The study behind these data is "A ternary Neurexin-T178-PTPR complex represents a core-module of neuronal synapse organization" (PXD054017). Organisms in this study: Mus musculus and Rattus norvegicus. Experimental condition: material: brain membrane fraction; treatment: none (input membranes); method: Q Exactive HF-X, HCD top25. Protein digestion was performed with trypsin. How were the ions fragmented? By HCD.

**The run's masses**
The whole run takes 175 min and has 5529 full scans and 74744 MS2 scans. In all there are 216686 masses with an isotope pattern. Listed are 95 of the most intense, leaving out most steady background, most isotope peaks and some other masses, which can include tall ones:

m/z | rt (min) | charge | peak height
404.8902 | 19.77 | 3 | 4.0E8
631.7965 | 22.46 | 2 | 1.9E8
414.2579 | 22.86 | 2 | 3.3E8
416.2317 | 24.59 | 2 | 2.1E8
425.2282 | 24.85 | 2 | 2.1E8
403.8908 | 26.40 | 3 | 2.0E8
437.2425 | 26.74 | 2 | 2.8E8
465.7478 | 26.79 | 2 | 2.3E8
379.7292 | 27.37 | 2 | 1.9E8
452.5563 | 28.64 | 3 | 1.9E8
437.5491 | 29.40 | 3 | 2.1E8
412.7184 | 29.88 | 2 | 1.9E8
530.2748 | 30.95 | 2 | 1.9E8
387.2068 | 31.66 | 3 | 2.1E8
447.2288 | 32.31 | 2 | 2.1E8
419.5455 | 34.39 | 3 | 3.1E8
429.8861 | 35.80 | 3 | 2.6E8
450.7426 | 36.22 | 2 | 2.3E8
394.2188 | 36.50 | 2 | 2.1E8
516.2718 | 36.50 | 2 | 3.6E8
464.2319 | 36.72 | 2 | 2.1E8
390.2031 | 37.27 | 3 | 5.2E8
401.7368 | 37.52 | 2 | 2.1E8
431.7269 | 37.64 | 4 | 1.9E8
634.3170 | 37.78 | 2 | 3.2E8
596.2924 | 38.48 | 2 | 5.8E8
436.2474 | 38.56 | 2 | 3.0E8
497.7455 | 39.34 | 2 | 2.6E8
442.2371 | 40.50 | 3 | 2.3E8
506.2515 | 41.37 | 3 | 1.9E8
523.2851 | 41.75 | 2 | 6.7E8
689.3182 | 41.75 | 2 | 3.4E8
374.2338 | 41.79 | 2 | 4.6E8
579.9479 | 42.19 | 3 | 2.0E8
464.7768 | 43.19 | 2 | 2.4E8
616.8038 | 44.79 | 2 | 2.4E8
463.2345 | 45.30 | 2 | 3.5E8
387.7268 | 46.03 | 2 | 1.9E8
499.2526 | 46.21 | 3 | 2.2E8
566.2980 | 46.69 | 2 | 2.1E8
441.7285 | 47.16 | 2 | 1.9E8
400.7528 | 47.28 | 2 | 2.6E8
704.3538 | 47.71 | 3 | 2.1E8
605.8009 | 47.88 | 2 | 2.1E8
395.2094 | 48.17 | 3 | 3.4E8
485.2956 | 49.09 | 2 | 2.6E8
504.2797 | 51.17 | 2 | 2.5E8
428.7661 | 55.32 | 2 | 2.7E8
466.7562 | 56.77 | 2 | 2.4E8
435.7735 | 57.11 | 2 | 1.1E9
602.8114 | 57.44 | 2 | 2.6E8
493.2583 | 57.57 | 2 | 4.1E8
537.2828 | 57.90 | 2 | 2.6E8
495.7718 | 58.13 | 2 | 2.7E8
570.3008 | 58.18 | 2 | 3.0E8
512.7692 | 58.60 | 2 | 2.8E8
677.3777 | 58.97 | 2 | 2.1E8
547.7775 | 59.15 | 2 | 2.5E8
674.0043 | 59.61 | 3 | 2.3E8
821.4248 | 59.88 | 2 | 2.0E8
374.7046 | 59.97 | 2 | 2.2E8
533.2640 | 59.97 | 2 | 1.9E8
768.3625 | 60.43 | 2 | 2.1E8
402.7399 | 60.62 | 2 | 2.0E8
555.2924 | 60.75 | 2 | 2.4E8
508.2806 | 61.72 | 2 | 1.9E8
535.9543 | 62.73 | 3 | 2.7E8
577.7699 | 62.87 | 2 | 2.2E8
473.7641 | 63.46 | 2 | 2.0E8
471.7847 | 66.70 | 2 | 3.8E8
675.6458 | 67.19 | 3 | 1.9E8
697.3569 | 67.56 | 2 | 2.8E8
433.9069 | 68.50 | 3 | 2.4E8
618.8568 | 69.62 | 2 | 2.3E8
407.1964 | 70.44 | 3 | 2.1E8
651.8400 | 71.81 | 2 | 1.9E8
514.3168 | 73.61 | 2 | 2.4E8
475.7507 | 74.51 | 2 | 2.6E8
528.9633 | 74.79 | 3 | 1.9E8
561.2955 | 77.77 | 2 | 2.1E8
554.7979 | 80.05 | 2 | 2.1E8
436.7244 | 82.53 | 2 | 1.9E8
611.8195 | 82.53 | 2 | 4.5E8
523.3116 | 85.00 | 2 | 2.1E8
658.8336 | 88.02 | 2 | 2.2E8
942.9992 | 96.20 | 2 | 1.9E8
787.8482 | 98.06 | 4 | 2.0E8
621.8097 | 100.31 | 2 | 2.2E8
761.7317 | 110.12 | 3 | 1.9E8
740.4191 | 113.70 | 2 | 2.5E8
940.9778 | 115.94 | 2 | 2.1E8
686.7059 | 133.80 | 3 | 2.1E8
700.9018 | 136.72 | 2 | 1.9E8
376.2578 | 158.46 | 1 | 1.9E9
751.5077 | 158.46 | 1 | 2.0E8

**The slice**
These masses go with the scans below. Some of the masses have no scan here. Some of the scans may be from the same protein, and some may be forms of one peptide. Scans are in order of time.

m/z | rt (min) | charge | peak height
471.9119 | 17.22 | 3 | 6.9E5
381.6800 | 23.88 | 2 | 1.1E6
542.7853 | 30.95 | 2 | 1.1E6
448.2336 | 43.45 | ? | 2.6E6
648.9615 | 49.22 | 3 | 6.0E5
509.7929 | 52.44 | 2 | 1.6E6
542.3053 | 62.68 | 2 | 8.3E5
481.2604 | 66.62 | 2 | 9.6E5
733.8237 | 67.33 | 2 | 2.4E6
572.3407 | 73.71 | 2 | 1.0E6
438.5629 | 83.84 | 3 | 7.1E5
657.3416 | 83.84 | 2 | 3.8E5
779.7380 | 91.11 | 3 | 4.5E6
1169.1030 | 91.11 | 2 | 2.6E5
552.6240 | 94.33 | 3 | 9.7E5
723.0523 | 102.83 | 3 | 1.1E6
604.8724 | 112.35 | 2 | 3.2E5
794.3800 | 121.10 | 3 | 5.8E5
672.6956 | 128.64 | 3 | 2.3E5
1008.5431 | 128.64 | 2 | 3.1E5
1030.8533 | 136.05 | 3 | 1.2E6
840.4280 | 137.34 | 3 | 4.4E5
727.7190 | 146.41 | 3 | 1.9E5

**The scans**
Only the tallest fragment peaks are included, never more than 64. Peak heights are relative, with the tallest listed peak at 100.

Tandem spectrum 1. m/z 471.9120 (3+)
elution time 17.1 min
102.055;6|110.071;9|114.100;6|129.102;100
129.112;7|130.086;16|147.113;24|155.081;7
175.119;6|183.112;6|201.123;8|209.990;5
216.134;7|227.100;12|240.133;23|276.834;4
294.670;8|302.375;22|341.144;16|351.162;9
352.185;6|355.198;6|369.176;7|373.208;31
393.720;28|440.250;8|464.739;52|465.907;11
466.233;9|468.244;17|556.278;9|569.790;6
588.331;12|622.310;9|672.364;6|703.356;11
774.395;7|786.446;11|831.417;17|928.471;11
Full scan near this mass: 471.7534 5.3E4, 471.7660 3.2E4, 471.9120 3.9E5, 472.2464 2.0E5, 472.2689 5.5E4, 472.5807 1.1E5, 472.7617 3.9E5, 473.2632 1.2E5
Assigned peaks: 102.055 a1, 129.102 y1-H2O, 130.086 y1-NH3, 147.113 y1, 155.081 int PG, 216.134 int SK, 227.100 int PE, 240.133 b2-H2O, 294.670 y5²⁺, 341.144 int PGAD, 352.185 y6²⁺, 355.198 y3-H2O, 369.176 b3-H2O, 373.208 y3, 464.739 y9²⁺, 465.907 parent-H2O³⁺, 466.233 parent-NH3³⁺, 468.244 b4-H2O, 556.278 int PGADSK, 569.790 b11²⁺, 588.331 y5, 622.310 b6-H2O, 703.356 y6, 774.395 y7, 831.417 y8, 928.471 y9
Plausible peptides:
  EKEVPGADSKPEK, probability 0.99

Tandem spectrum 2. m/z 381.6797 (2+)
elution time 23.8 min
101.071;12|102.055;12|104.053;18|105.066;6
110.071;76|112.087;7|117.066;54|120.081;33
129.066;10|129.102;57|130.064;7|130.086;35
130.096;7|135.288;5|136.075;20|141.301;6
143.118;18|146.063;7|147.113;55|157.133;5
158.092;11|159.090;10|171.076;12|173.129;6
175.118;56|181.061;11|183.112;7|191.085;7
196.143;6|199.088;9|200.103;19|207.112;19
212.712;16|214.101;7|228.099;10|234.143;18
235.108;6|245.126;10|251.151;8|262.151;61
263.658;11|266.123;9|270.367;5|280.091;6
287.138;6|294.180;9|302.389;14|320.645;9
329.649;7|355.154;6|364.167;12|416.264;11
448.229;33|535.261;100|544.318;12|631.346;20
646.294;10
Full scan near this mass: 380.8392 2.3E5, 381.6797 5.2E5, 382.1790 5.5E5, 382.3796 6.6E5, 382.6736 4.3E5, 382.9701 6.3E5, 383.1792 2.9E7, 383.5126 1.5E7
Assigned peaks: -
Plausible peptides: unknown

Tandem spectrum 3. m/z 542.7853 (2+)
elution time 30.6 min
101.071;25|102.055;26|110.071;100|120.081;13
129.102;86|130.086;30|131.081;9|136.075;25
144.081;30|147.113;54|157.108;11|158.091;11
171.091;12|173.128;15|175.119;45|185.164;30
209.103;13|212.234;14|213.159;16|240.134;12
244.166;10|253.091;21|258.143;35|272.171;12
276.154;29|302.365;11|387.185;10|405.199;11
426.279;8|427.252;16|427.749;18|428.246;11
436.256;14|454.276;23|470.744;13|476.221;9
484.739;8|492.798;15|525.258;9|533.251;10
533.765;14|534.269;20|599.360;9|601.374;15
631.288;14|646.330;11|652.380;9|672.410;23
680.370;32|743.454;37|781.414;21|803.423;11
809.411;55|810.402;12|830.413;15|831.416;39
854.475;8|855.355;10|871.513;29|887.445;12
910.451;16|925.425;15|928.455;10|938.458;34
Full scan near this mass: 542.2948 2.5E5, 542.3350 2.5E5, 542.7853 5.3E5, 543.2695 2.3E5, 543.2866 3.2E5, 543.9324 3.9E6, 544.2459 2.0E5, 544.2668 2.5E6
Assigned peaks: 102.055 imm(E), 129.102 y1-H2O, 130.086 y1-NH3, 147.113 y1, 258.143 y2-H2O, 276.154 y2, 387.185 y3-H2O, 405.199 y3, 426.279 a4, 454.276 b4, 534.269 parent-NH3²⁺, 631.288 y5, 652.380 a6, 680.370 b6, 781.414 a7, 809.411 b7, 810.402 b7+i, 831.416 y7, 910.451 y8-H2O, 928.455 y8, 938.458 b8
Plausible peptides:
  RPSLPEEEK, probability 0.99

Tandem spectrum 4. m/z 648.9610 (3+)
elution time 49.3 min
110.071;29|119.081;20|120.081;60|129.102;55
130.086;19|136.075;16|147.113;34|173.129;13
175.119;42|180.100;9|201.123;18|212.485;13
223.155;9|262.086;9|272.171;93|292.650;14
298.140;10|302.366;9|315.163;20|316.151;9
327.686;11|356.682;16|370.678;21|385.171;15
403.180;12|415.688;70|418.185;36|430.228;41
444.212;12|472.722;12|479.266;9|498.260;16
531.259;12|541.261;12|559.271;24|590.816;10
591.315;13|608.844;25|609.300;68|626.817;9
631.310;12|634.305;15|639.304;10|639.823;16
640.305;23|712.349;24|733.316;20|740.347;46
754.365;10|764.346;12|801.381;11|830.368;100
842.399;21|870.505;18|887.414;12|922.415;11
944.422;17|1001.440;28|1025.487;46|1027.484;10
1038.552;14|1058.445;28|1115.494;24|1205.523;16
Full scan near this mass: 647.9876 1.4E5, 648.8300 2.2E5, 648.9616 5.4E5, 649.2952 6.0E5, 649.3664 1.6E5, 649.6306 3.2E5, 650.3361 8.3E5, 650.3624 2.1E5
Assigned peaks: 120.081 imm(F), 129.102 y1-H2O, 130.086 y1-NH3, 147.113 y1, 262.086 b2, 370.678 b6²⁺, 415.688 y7²⁺, 418.185 b3, 430.228 y4, 444.212 b7²⁺, 472.722 b8²⁺, 479.266 int RPPQ, 541.261 y5-H2O, 559.271 y5, 712.349 a6, 733.316 y6, 740.347 b6, 764.346 y14²⁺, 830.368 y7, 842.399 y15²⁺, 887.414 b7, 922.415 y16²⁺, 1058.445 y10, 1115.494 b10, 1205.523 y11
Plausible peptides:
  TC[+57.0215]RPPQFGGNPC[+71.0371]EGPEK, probability 0.90

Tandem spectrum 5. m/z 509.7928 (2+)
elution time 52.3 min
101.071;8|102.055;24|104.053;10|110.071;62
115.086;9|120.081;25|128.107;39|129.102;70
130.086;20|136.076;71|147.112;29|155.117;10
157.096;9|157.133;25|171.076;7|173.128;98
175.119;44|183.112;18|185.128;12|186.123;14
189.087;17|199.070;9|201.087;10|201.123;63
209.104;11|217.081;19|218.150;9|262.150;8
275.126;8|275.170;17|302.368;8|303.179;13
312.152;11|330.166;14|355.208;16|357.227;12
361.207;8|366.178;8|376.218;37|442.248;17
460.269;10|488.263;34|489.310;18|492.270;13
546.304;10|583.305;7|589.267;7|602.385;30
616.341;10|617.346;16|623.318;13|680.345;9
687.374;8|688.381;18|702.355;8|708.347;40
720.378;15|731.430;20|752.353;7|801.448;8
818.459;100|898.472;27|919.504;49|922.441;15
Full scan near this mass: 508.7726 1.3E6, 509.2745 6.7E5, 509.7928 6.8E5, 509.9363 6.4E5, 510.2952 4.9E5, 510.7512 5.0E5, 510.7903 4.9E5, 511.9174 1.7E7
Assigned peaks: 102.055 imm(E), 129.102 y1-H2O, 130.086 y1-NH3, 147.112 y1, 173.128 a2, 183.112 b2-H2O, 201.123 b2, 218.150 y2, 275.170 y3, 312.152 int SEL-H2O, 330.166 int SEL, 376.218 y4, 489.310 y5, 602.385 y6, 731.430 y7, 801.448 b8, 818.459 y8, 919.504 y9
Plausible peptides:
  VTSELLTGAK, probability 0.99

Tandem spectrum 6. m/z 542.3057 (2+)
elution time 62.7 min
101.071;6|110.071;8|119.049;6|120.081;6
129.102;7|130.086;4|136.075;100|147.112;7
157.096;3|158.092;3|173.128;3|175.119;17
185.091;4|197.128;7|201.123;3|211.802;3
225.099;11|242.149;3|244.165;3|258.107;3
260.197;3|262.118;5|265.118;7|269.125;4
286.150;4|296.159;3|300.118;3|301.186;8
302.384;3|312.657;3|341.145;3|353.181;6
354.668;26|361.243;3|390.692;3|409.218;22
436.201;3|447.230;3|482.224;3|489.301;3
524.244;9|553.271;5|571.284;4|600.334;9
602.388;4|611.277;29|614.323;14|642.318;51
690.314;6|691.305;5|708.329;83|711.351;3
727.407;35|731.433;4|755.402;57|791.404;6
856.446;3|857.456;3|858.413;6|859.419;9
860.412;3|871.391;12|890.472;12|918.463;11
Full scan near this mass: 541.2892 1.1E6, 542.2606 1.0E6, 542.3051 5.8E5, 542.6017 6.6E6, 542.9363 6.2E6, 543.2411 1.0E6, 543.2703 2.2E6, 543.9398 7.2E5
Assigned peaks: -
Plausible peptides: no peptide assigned

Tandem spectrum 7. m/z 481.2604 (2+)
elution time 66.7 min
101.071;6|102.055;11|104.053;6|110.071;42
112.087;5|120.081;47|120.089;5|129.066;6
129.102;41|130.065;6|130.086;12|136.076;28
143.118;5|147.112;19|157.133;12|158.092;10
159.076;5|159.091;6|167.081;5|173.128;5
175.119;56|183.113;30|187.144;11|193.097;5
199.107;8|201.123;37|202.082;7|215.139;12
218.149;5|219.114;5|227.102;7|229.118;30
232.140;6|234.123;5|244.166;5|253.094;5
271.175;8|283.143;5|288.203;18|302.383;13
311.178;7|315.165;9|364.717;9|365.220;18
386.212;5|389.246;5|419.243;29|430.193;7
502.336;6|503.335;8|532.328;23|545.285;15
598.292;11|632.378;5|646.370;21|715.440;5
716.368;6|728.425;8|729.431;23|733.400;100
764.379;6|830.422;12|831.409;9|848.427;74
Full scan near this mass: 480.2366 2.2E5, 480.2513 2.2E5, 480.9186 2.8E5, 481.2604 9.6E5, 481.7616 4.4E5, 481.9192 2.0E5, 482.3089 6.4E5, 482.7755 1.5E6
Assigned peaks: 104.053 imm(M), 112.087 imm(R-NH3), 158.092 y1-NH3, 175.119 y1, 201.123 a2, 202.082 int SN, 229.118 b2, 271.175 y2-NH3, 288.203 y2, 315.165 int SNL, 419.243 y3, 430.193 b4, 532.328 y4, 646.370 y5, 716.368 y6-NH3, 733.400 y6, 830.422 y7-H2O, 831.409 y7-NH3, 848.427 y7
Plausible peptides:
  LDSNLMIR, probability 0.99

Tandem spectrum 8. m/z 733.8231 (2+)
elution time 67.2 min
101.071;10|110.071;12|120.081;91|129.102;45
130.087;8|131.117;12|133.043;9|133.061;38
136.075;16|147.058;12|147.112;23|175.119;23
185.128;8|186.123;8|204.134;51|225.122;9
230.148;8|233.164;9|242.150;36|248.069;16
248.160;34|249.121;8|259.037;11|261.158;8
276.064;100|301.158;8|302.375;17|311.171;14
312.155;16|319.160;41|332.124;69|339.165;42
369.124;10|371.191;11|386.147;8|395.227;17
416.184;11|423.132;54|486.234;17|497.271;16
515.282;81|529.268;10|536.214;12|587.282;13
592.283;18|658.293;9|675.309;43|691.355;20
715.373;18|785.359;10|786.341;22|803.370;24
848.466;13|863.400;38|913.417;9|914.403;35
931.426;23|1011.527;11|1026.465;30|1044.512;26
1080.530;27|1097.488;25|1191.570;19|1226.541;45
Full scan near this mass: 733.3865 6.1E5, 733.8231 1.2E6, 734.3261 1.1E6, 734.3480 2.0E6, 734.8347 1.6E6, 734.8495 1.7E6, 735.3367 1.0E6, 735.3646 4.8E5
Assigned peaks: 101.071 imm(Q), 120.081 imm(F), 129.102 y1-H2O, 130.087 y1-NH3, 133.043 imm(C(cam)), 147.112 y1, 186.123 y2-H2O, 204.134 y2, 233.164 int FL-CO, 248.069 a2, 261.158 int FL, 276.064 b2, 312.155 int PVD, 319.160 y3, 386.147 int QC[+57.0215]P, 423.132 b3, 497.271 y5-H2O, 515.282 y5, 536.214 b4, 587.282 y10-H2O²⁺, 675.309 y6, 785.359 y7-H2O, 786.341 y7-NH3, 803.370 y7, 913.417 y8-H2O, 914.403 y8-NH3, 931.426 y8, 1044.512 y9, 1191.570 y10
Plausible peptides:
  DC[+57.0215]FLQQC[+57.0215]PVDGK, probability 0.99
Probable second peptide in the scan: IQEAYGDVSGLC[+57.0215]R/2 at m/z 734.35, with 175.119 y1, 242.150 b2, 371.191 b3, 592.283 y5, 691.355 y6, 863.400 y8, 1026.465 y9, 1097.488 y10, 1226.541 y11

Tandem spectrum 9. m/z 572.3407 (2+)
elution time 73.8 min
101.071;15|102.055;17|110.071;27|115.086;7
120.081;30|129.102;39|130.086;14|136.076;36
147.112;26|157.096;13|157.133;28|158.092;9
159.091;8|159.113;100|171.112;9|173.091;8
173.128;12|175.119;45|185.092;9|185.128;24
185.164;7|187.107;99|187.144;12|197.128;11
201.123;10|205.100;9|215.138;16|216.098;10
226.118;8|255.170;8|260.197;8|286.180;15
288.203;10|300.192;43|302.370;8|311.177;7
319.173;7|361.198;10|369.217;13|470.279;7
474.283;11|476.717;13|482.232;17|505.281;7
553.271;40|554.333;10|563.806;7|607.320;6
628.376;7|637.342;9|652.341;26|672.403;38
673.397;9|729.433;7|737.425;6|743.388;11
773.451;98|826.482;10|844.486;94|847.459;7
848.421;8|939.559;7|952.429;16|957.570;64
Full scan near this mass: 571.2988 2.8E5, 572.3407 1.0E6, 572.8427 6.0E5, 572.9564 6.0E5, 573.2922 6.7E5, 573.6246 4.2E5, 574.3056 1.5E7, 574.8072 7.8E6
Assigned peaks: 157.133 int LA-CO, 158.092 y1-NH3, 159.113 a2, 173.091 int AT, 173.128 int SL-CO, 175.119 y1, 185.128 int LA, 187.107 b2, 197.128 int PV, 201.123 int SL, 286.180 y5²⁺, 288.203 y2, 300.192 b3, 470.279 y9-H2O²⁺, 554.333 y5-NH3, 672.403 y6, 673.397 y6+i, 773.451 y7, 826.482 y8-H2O, 844.486 y8, 939.559 y9-H2O, 957.570 y9
Plausible peptides:
  SVLATTPVSLR, probability 0.99

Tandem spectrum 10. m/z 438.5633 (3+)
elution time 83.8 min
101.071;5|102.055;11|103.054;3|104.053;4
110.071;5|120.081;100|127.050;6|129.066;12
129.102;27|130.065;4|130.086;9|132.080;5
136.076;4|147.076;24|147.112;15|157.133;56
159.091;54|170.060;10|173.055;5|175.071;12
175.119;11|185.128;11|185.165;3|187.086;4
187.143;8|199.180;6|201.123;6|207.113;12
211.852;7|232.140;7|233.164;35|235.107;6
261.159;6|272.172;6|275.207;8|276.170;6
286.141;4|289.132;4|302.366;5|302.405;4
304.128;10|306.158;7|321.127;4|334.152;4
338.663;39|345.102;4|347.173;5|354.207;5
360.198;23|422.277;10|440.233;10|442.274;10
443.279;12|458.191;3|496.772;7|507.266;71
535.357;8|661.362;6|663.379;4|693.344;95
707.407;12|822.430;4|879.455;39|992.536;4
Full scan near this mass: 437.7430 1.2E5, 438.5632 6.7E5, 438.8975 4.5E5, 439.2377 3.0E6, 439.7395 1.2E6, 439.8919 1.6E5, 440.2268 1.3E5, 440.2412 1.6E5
Assigned peaks: 120.081 imm(F), 129.102 y1-H2O, 130.086 y1-NH3, 147.076 a2, 147.112 y1, 175.071 b2, 275.207 y2, 286.141 int IGD, 304.128 b3-H2O, 345.102 int GDGD, 354.207 y6²⁺, 422.277 y3, 440.233 y8²⁺, 496.772 y9²⁺, 535.357 y4, 707.407 y6, 822.430 y7, 879.455 y8, 992.536 y9
Plausible peptides:
  SSFIGDGDIFKK, probability 0.99

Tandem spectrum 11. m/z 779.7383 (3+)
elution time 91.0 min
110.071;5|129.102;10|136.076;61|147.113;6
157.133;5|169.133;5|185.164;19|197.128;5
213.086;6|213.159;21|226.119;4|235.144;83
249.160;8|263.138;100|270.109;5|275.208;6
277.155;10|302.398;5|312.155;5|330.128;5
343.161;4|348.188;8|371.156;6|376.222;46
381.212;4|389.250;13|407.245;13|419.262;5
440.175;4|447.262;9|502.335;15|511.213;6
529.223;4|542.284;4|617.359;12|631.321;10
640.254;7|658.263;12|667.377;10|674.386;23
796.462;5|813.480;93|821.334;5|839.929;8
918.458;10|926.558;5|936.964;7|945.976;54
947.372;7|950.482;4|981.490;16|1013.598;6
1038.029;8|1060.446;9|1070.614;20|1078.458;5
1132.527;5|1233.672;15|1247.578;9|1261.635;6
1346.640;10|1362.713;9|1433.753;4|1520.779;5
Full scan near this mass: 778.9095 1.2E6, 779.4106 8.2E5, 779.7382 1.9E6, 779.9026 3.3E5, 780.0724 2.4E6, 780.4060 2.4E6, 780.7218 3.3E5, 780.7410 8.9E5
Assigned peaks: 129.102 y1-H2O, 136.076 imm(Y), 147.113 y1, 169.133 int PV-CO, 197.128 int PV, 213.086 int PD, 235.144 a2, 249.160 int YL-CO, 263.138 b2, 270.109 int PDG, 275.208 y2, 277.155 int YL, 312.155 int PVD, 343.161 int DIN, 348.188 int YLA, 371.156 int PDGT, 376.222 b3, 389.250 y3, 407.245 y7²⁺, 419.262 a4, 447.262 b4, 502.335 y4, 529.223 int PDGTSA, 617.359 y5, 667.377 int PVDINK, 796.462 y7-NH3, 813.480 y7, 839.929 y16²⁺, 926.558 y8, 936.964 y18-H2O²⁺, 945.976 y18²⁺, 981.490 y19²⁺, 1013.598 y9, 1038.029 y20²⁺, 1070.614 y10, 1233.672 y11, 1362.713 y12, 1433.753 y13, 1520.779 y14
Plausible peptides:
  VYLAPDGTSAEYGSIPVDINKK, probability 0.99

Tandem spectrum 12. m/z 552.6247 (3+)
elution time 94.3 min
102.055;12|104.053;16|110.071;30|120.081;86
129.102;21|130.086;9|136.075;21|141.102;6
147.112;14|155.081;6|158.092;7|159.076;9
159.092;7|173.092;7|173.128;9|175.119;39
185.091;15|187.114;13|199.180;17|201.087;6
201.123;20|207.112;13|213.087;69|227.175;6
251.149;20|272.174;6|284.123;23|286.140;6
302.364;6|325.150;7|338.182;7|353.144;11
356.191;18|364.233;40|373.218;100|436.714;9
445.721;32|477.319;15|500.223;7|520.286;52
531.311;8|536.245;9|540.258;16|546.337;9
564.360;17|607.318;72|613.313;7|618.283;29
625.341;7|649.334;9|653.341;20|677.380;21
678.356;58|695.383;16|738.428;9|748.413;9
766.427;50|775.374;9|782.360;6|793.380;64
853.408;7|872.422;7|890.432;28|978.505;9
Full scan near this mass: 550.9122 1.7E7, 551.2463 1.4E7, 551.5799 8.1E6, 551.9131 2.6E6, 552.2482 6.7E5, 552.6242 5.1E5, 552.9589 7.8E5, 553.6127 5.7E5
Assigned peaks: 104.053 imm(M), 110.071 imm(H), 120.081 imm(F), 158.092 y1-NH3, 159.076 int AS, 173.128 int LS-CO, 175.119 y1, 185.091 int PD-CO, 187.114 y3²⁺, 199.180 a2, 201.123 int LS, 213.087 int PD, 227.175 b2, 251.149 int IH, 284.123 int APD, 338.182 int HLS, 356.191 y3-NH3, 364.233 b3, 373.218 y3, 436.714 y8-H2O²⁺, 445.721 y8²⁺, 477.319 b4, 520.286 y4, 546.337 b5-H2O, 607.318 y5, 677.380 b6-H2O, 678.356 y6, 695.383 b6, 738.428 a7, 748.413 b7-H2O, 766.427 b7, 775.374 y7-H2O, 793.380 y7, 872.422 y8-H2O, 890.432 y8, 978.505 b9
Plausible peptides:
  LIHLSMAPDASFPTR, probability 0.99

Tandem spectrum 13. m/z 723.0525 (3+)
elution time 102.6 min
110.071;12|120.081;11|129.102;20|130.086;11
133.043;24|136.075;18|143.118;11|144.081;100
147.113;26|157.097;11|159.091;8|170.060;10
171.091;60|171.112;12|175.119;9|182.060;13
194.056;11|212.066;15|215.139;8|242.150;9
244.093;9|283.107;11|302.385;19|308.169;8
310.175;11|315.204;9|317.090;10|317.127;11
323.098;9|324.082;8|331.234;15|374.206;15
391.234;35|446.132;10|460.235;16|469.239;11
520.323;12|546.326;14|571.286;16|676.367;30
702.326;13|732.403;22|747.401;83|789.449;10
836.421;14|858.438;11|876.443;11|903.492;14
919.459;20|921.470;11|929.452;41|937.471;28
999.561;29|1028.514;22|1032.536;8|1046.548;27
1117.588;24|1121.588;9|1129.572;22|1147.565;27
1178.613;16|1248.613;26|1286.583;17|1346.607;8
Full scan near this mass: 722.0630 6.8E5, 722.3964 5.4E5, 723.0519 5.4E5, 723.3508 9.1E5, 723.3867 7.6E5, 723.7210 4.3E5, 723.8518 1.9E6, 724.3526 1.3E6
Assigned peaks: 110.071 imm(H), 120.081 imm(F), 129.102 y1-H2O, 130.086 y1-NH3, 143.118 a2, 147.113 y1, 171.112 b2, 242.150 int LAG, 308.169 b3, 374.206 y7²⁺, 391.234 y3, 460.235 b9-H2O²⁺, 469.239 b9²⁺, 520.323 b5, 747.401 y7, 836.421 b8, 858.438 y8-H2O, 876.443 y8, 919.459 b9-H2O, 937.471 b9, 1032.536 b10-H2O, 1046.548 y10, 1117.588 y11, 1121.588 b11, 1178.613 b12
Plausible peptides:
  VAHLVDSNTLAGLEPGTTPFK, probability 0.99

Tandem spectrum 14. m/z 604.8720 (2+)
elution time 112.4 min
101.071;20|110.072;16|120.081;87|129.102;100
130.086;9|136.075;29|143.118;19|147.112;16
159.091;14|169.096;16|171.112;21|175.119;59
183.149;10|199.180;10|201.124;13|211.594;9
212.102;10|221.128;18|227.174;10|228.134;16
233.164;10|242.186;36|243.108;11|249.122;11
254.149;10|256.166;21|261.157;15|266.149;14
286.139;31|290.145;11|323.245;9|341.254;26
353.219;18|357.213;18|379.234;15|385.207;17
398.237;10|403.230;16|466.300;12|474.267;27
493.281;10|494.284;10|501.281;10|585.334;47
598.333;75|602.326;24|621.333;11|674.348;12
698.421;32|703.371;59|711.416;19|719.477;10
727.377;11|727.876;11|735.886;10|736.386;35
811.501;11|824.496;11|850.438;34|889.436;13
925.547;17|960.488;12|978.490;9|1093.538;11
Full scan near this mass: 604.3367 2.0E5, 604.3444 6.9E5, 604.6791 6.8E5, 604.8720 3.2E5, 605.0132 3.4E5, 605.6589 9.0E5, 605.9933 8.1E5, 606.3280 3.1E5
Assigned peaks: 129.102 y1-H2O, 130.086 y1-NH3, 143.118 a2, 147.112 y1, 171.112 b2, 261.157 y3, 357.213 y4-NH3, 398.237 b4, 585.334 y7, 698.421 y8, 811.501 y9, 925.547 y10
Plausible peptides:
  LGINLLGGPLGGK, probability 0.98
Probable second peptide in the scan: LKVPPAINQFTQALDR/3 at m/z 604.34, with 175.119 y1, 242.186 b2, 290.145 y2, 341.254 b3, 403.230 y3, 474.267 y4, 602.326 y5, 703.371 y6, 719.477 b7, 850.438 y7, 978.490 y8

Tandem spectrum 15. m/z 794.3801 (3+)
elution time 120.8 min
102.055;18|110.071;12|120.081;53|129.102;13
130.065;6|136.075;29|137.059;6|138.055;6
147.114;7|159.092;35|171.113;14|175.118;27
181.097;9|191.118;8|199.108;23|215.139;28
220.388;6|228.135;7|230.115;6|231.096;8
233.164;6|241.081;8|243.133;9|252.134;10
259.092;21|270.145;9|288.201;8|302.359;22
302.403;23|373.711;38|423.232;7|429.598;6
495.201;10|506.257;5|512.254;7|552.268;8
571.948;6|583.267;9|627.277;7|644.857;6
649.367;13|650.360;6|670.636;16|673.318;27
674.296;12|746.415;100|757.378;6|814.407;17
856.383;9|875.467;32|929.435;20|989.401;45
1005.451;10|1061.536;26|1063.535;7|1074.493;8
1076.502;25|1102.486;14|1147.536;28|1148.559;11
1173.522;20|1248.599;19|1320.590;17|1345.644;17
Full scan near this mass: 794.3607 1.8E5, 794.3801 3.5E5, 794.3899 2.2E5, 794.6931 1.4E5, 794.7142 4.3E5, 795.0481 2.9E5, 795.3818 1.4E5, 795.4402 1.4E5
Assigned peaks: 102.055 imm(E), 120.081 imm(F), 136.075 imm(Y), 159.092 imm(W), 171.113 int GI, 175.118 y1, 181.097 int PT-H2O, 199.108 int PT, 215.139 int EL-CO, 231.096 int EE-CO, 241.081 int EE-H2O, 243.133 int EL, 259.092 int EE, 288.201 y2, 373.711 y6²⁺, 495.201 b8²⁺, 649.367 y5, 650.360 y5+i, 674.296 b5, 746.415 y6, 875.467 y7, 989.401 b8, 1061.536 y8, 1074.493 a9, 1102.486 b9, 1173.522 b10, 1320.590 b11
Plausible peptides:
  RC[+57.0215]ELDEEGIAFWEPPTYIR, probability 0.99

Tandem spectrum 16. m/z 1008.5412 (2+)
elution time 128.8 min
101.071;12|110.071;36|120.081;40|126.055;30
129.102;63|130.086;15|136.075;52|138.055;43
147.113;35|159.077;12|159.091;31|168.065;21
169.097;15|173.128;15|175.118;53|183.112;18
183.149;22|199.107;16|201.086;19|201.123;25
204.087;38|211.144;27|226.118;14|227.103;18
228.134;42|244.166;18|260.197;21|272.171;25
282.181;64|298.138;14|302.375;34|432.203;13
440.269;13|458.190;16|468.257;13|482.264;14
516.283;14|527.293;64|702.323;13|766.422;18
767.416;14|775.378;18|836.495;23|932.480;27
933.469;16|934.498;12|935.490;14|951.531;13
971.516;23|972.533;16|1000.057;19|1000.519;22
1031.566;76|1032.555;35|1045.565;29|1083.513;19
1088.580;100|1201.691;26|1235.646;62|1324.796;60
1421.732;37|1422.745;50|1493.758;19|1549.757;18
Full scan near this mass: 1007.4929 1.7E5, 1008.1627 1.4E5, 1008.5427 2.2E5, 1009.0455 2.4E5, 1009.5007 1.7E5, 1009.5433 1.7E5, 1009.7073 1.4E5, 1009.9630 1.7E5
Assigned peaks: 120.081 imm(F), 159.091 imm(W), 175.118 y1, 201.086 b2, 282.181 int PLA, 468.257 int PLAW, 516.283 y11²⁺, 527.293 y5, 766.422 y8, 767.416 y8+i, 934.498 y10, 935.490 y10+i, 1031.566 y11, 1032.555 y11+i, 1088.580 y12, 1235.646 y13, 1421.732 y14, 1422.745 y14+i
Plausible peptides:
  AELPLAWFGPPAPAAPPSAR, probability 0.90

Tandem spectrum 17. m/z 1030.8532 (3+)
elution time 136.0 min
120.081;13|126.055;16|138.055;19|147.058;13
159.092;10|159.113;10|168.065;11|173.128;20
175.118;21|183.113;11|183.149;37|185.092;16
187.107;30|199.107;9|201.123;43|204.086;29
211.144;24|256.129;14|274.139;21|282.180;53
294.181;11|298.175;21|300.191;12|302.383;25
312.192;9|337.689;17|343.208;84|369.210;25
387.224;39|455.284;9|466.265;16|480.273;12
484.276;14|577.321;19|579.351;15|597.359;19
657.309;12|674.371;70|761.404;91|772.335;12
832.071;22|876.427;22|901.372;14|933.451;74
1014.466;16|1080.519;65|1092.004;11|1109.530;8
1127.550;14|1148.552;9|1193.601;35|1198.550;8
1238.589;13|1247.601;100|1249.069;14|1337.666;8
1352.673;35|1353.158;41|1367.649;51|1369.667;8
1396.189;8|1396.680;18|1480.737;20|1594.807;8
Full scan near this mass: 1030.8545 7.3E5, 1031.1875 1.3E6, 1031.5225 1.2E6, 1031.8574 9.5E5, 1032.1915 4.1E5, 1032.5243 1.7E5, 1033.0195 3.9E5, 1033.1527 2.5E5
Assigned peaks: 120.081 imm(F), 159.113 int SV-CO, 173.128 a2, 175.118 y1, 183.113 b2-H2O, 183.149 int PL-CO, 185.092 int SP, 187.107 int SV, 199.107 int PT, 201.123 b2, 211.144 int PL, 256.129 int SVS-H2O, 274.139 int SVS, 282.180 b3-H2O, 294.181 int LPT-H2O, 298.175 int SPL, 300.191 b3, 312.192 int LPT, 337.689 y6²⁺, 343.208 y3, 369.210 b4-H2O, 387.224 b4, 466.265 b5-H2O, 480.273 y4, 484.276 b5, 577.321 y5, 579.351 b6-H2O, 597.359 b6, 657.309 int PTLTED, 674.371 y6, 761.404 y7, 876.427 y8, 933.451 y9, 1080.519 y10, 1092.004 y19²⁺, 1148.552 y20²⁺, 1193.601 y11, 1238.589 y22-H2O²⁺, 1247.601 y22²⁺, 1352.673 y24²⁺, 1353.158 y24²⁺+i, 1367.649 y12, 1396.189 y25²⁺, 1396.680 y25²⁺+i, 1480.737 y13
Plausible peptides:
  LSVSPLPTLTEDDELLC[+71.0371]LFGDSPPHPAR, probability 0.90

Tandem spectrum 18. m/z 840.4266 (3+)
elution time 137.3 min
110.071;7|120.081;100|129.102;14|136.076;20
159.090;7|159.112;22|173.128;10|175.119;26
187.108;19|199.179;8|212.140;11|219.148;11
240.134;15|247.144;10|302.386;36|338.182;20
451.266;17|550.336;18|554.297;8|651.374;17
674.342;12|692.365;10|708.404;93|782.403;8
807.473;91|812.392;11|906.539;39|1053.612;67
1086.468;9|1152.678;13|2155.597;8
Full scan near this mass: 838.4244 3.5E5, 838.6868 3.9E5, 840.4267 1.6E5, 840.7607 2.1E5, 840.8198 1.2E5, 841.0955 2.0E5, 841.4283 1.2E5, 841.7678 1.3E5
Assigned peaks: 120.081 imm(F), 136.076 imm(Y), 159.112 a2, 175.119 y1, 187.108 b2, 219.148 int VF-CO, 247.144 int VF, 338.182 y2, 451.266 y3, 550.336 y4, 692.365 b7, 708.404 y6, 807.473 y7, 906.539 y8, 1053.612 y9, 1152.678 y10
Plausible peptides:
  SVFSTGLAEADDSSVFVVGTVLYR, probability 0.99

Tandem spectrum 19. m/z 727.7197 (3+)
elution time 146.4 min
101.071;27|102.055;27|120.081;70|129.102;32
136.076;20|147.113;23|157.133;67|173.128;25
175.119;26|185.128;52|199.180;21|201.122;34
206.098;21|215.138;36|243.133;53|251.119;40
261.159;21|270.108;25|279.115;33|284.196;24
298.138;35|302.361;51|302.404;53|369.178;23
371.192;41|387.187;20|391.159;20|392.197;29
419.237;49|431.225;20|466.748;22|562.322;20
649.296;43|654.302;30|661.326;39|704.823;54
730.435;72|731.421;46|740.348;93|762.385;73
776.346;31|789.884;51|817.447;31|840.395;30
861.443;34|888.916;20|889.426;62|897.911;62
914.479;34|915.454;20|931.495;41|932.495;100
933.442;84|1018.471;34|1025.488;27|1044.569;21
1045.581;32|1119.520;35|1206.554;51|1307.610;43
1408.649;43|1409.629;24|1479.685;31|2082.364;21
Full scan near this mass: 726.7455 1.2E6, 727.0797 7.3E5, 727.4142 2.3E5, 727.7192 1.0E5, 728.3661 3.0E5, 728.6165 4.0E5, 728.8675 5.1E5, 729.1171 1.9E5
Assigned peaks: -
Plausible peptides: unassigned
Part of the spectrum fits: LEQMFLVALADTVATTSTELDENRDK/4 at m/z 728.37, with 147.113 y1, 243.133 b2, 371.192 b3, 649.296 b5, 661.326 y5, 762.385 b6, 776.346 y6, 861.443 b7, 889.426 y7, 932.495 b8, 1018.471 y8, 1045.581 b9, 1119.520 y9, 1206.554 y10, 1307.610 y11, 1408.649 y12, 1479.685 y13

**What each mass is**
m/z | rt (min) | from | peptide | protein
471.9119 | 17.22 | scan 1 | EKEVPGADSKPEK | Adgrb1
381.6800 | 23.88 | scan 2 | unknown | -
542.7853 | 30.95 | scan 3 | RPSLPEEEK | Adgrb1
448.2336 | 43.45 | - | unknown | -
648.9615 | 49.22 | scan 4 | TC[+57.0215]RPPQFGGNPC[+71.0371]EGPEK | Adgrb1
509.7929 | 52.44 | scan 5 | VTSELLTGAK | Tmem132e
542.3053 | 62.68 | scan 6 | unknown | -
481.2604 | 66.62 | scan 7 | LDSNLMIR | Tmem132e
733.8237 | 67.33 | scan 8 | DC[+57.0215]FLQQC[+57.0215]PVDGK | Adgrb1
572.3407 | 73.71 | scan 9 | SVLATTPVSLR | Tmem132e
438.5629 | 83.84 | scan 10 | SSFIGDGDIFKK | Adgrb1
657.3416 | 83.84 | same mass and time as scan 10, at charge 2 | SSFIGDGDIFKK | Adgrb1
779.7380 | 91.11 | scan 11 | VYLAPDGTSAEYGSIPVDINKK | Plxnb2
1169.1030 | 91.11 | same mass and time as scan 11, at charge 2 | VYLAPDGTSAEYGSIPVDINKK | Plxnb2
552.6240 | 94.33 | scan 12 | LIHLSMAPDASFPTR | Adgrb1
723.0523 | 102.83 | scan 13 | VAHLVDSNTLAGLEPGTTPFK | Tmem132e
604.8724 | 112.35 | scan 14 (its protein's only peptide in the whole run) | LGINLLGGPLGGK | Nek9 (rests on one peptide)
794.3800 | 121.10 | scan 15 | RC[+57.0215]ELDEEGIAFWEPPTYIR | Adgrb1
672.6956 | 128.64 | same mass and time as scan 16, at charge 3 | AELPLAWFGPPAPAAPPSAR | Tmem132e
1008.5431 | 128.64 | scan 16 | AELPLAWFGPPAPAAPPSAR | Tmem132e
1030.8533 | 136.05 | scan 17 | LSVSPLPTLTEDDELLC[+71.0371]LFGDSPPHPAR | Plxnb2
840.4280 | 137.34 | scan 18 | SVFSTGLAEADDSSVFVVGTVLYR | Adgrb1
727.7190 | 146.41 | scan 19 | unknown | -

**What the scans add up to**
- Scans 1, 3, 4, 8, 10, 12, 15 and 18: 8 peptides of Adhesion G protein-coupled receptor B1 (Adgrb1, Q3UHD1). These scans cover residues 435-451, 513-524, 615-633, 810-833, 1255-1263, 1315-1326, 1375-1389 and 1508-1520 of its 1582 residues.
- Scans 5, 7, 9, 13 and 16: 5 peptides of Transmembrane protein 132E (Tmem132e, Q6IEE6). These scans cover residues 193-212, 292-299, 356-365, 641-661 and 802-812 of its 1074 residues.
- Scans 11 and 17: 2 peptides of Plexin-B2 (Plxnb2, B2RXS4). These scans cover residues 420-441 and 541-568 of its 1842 residues.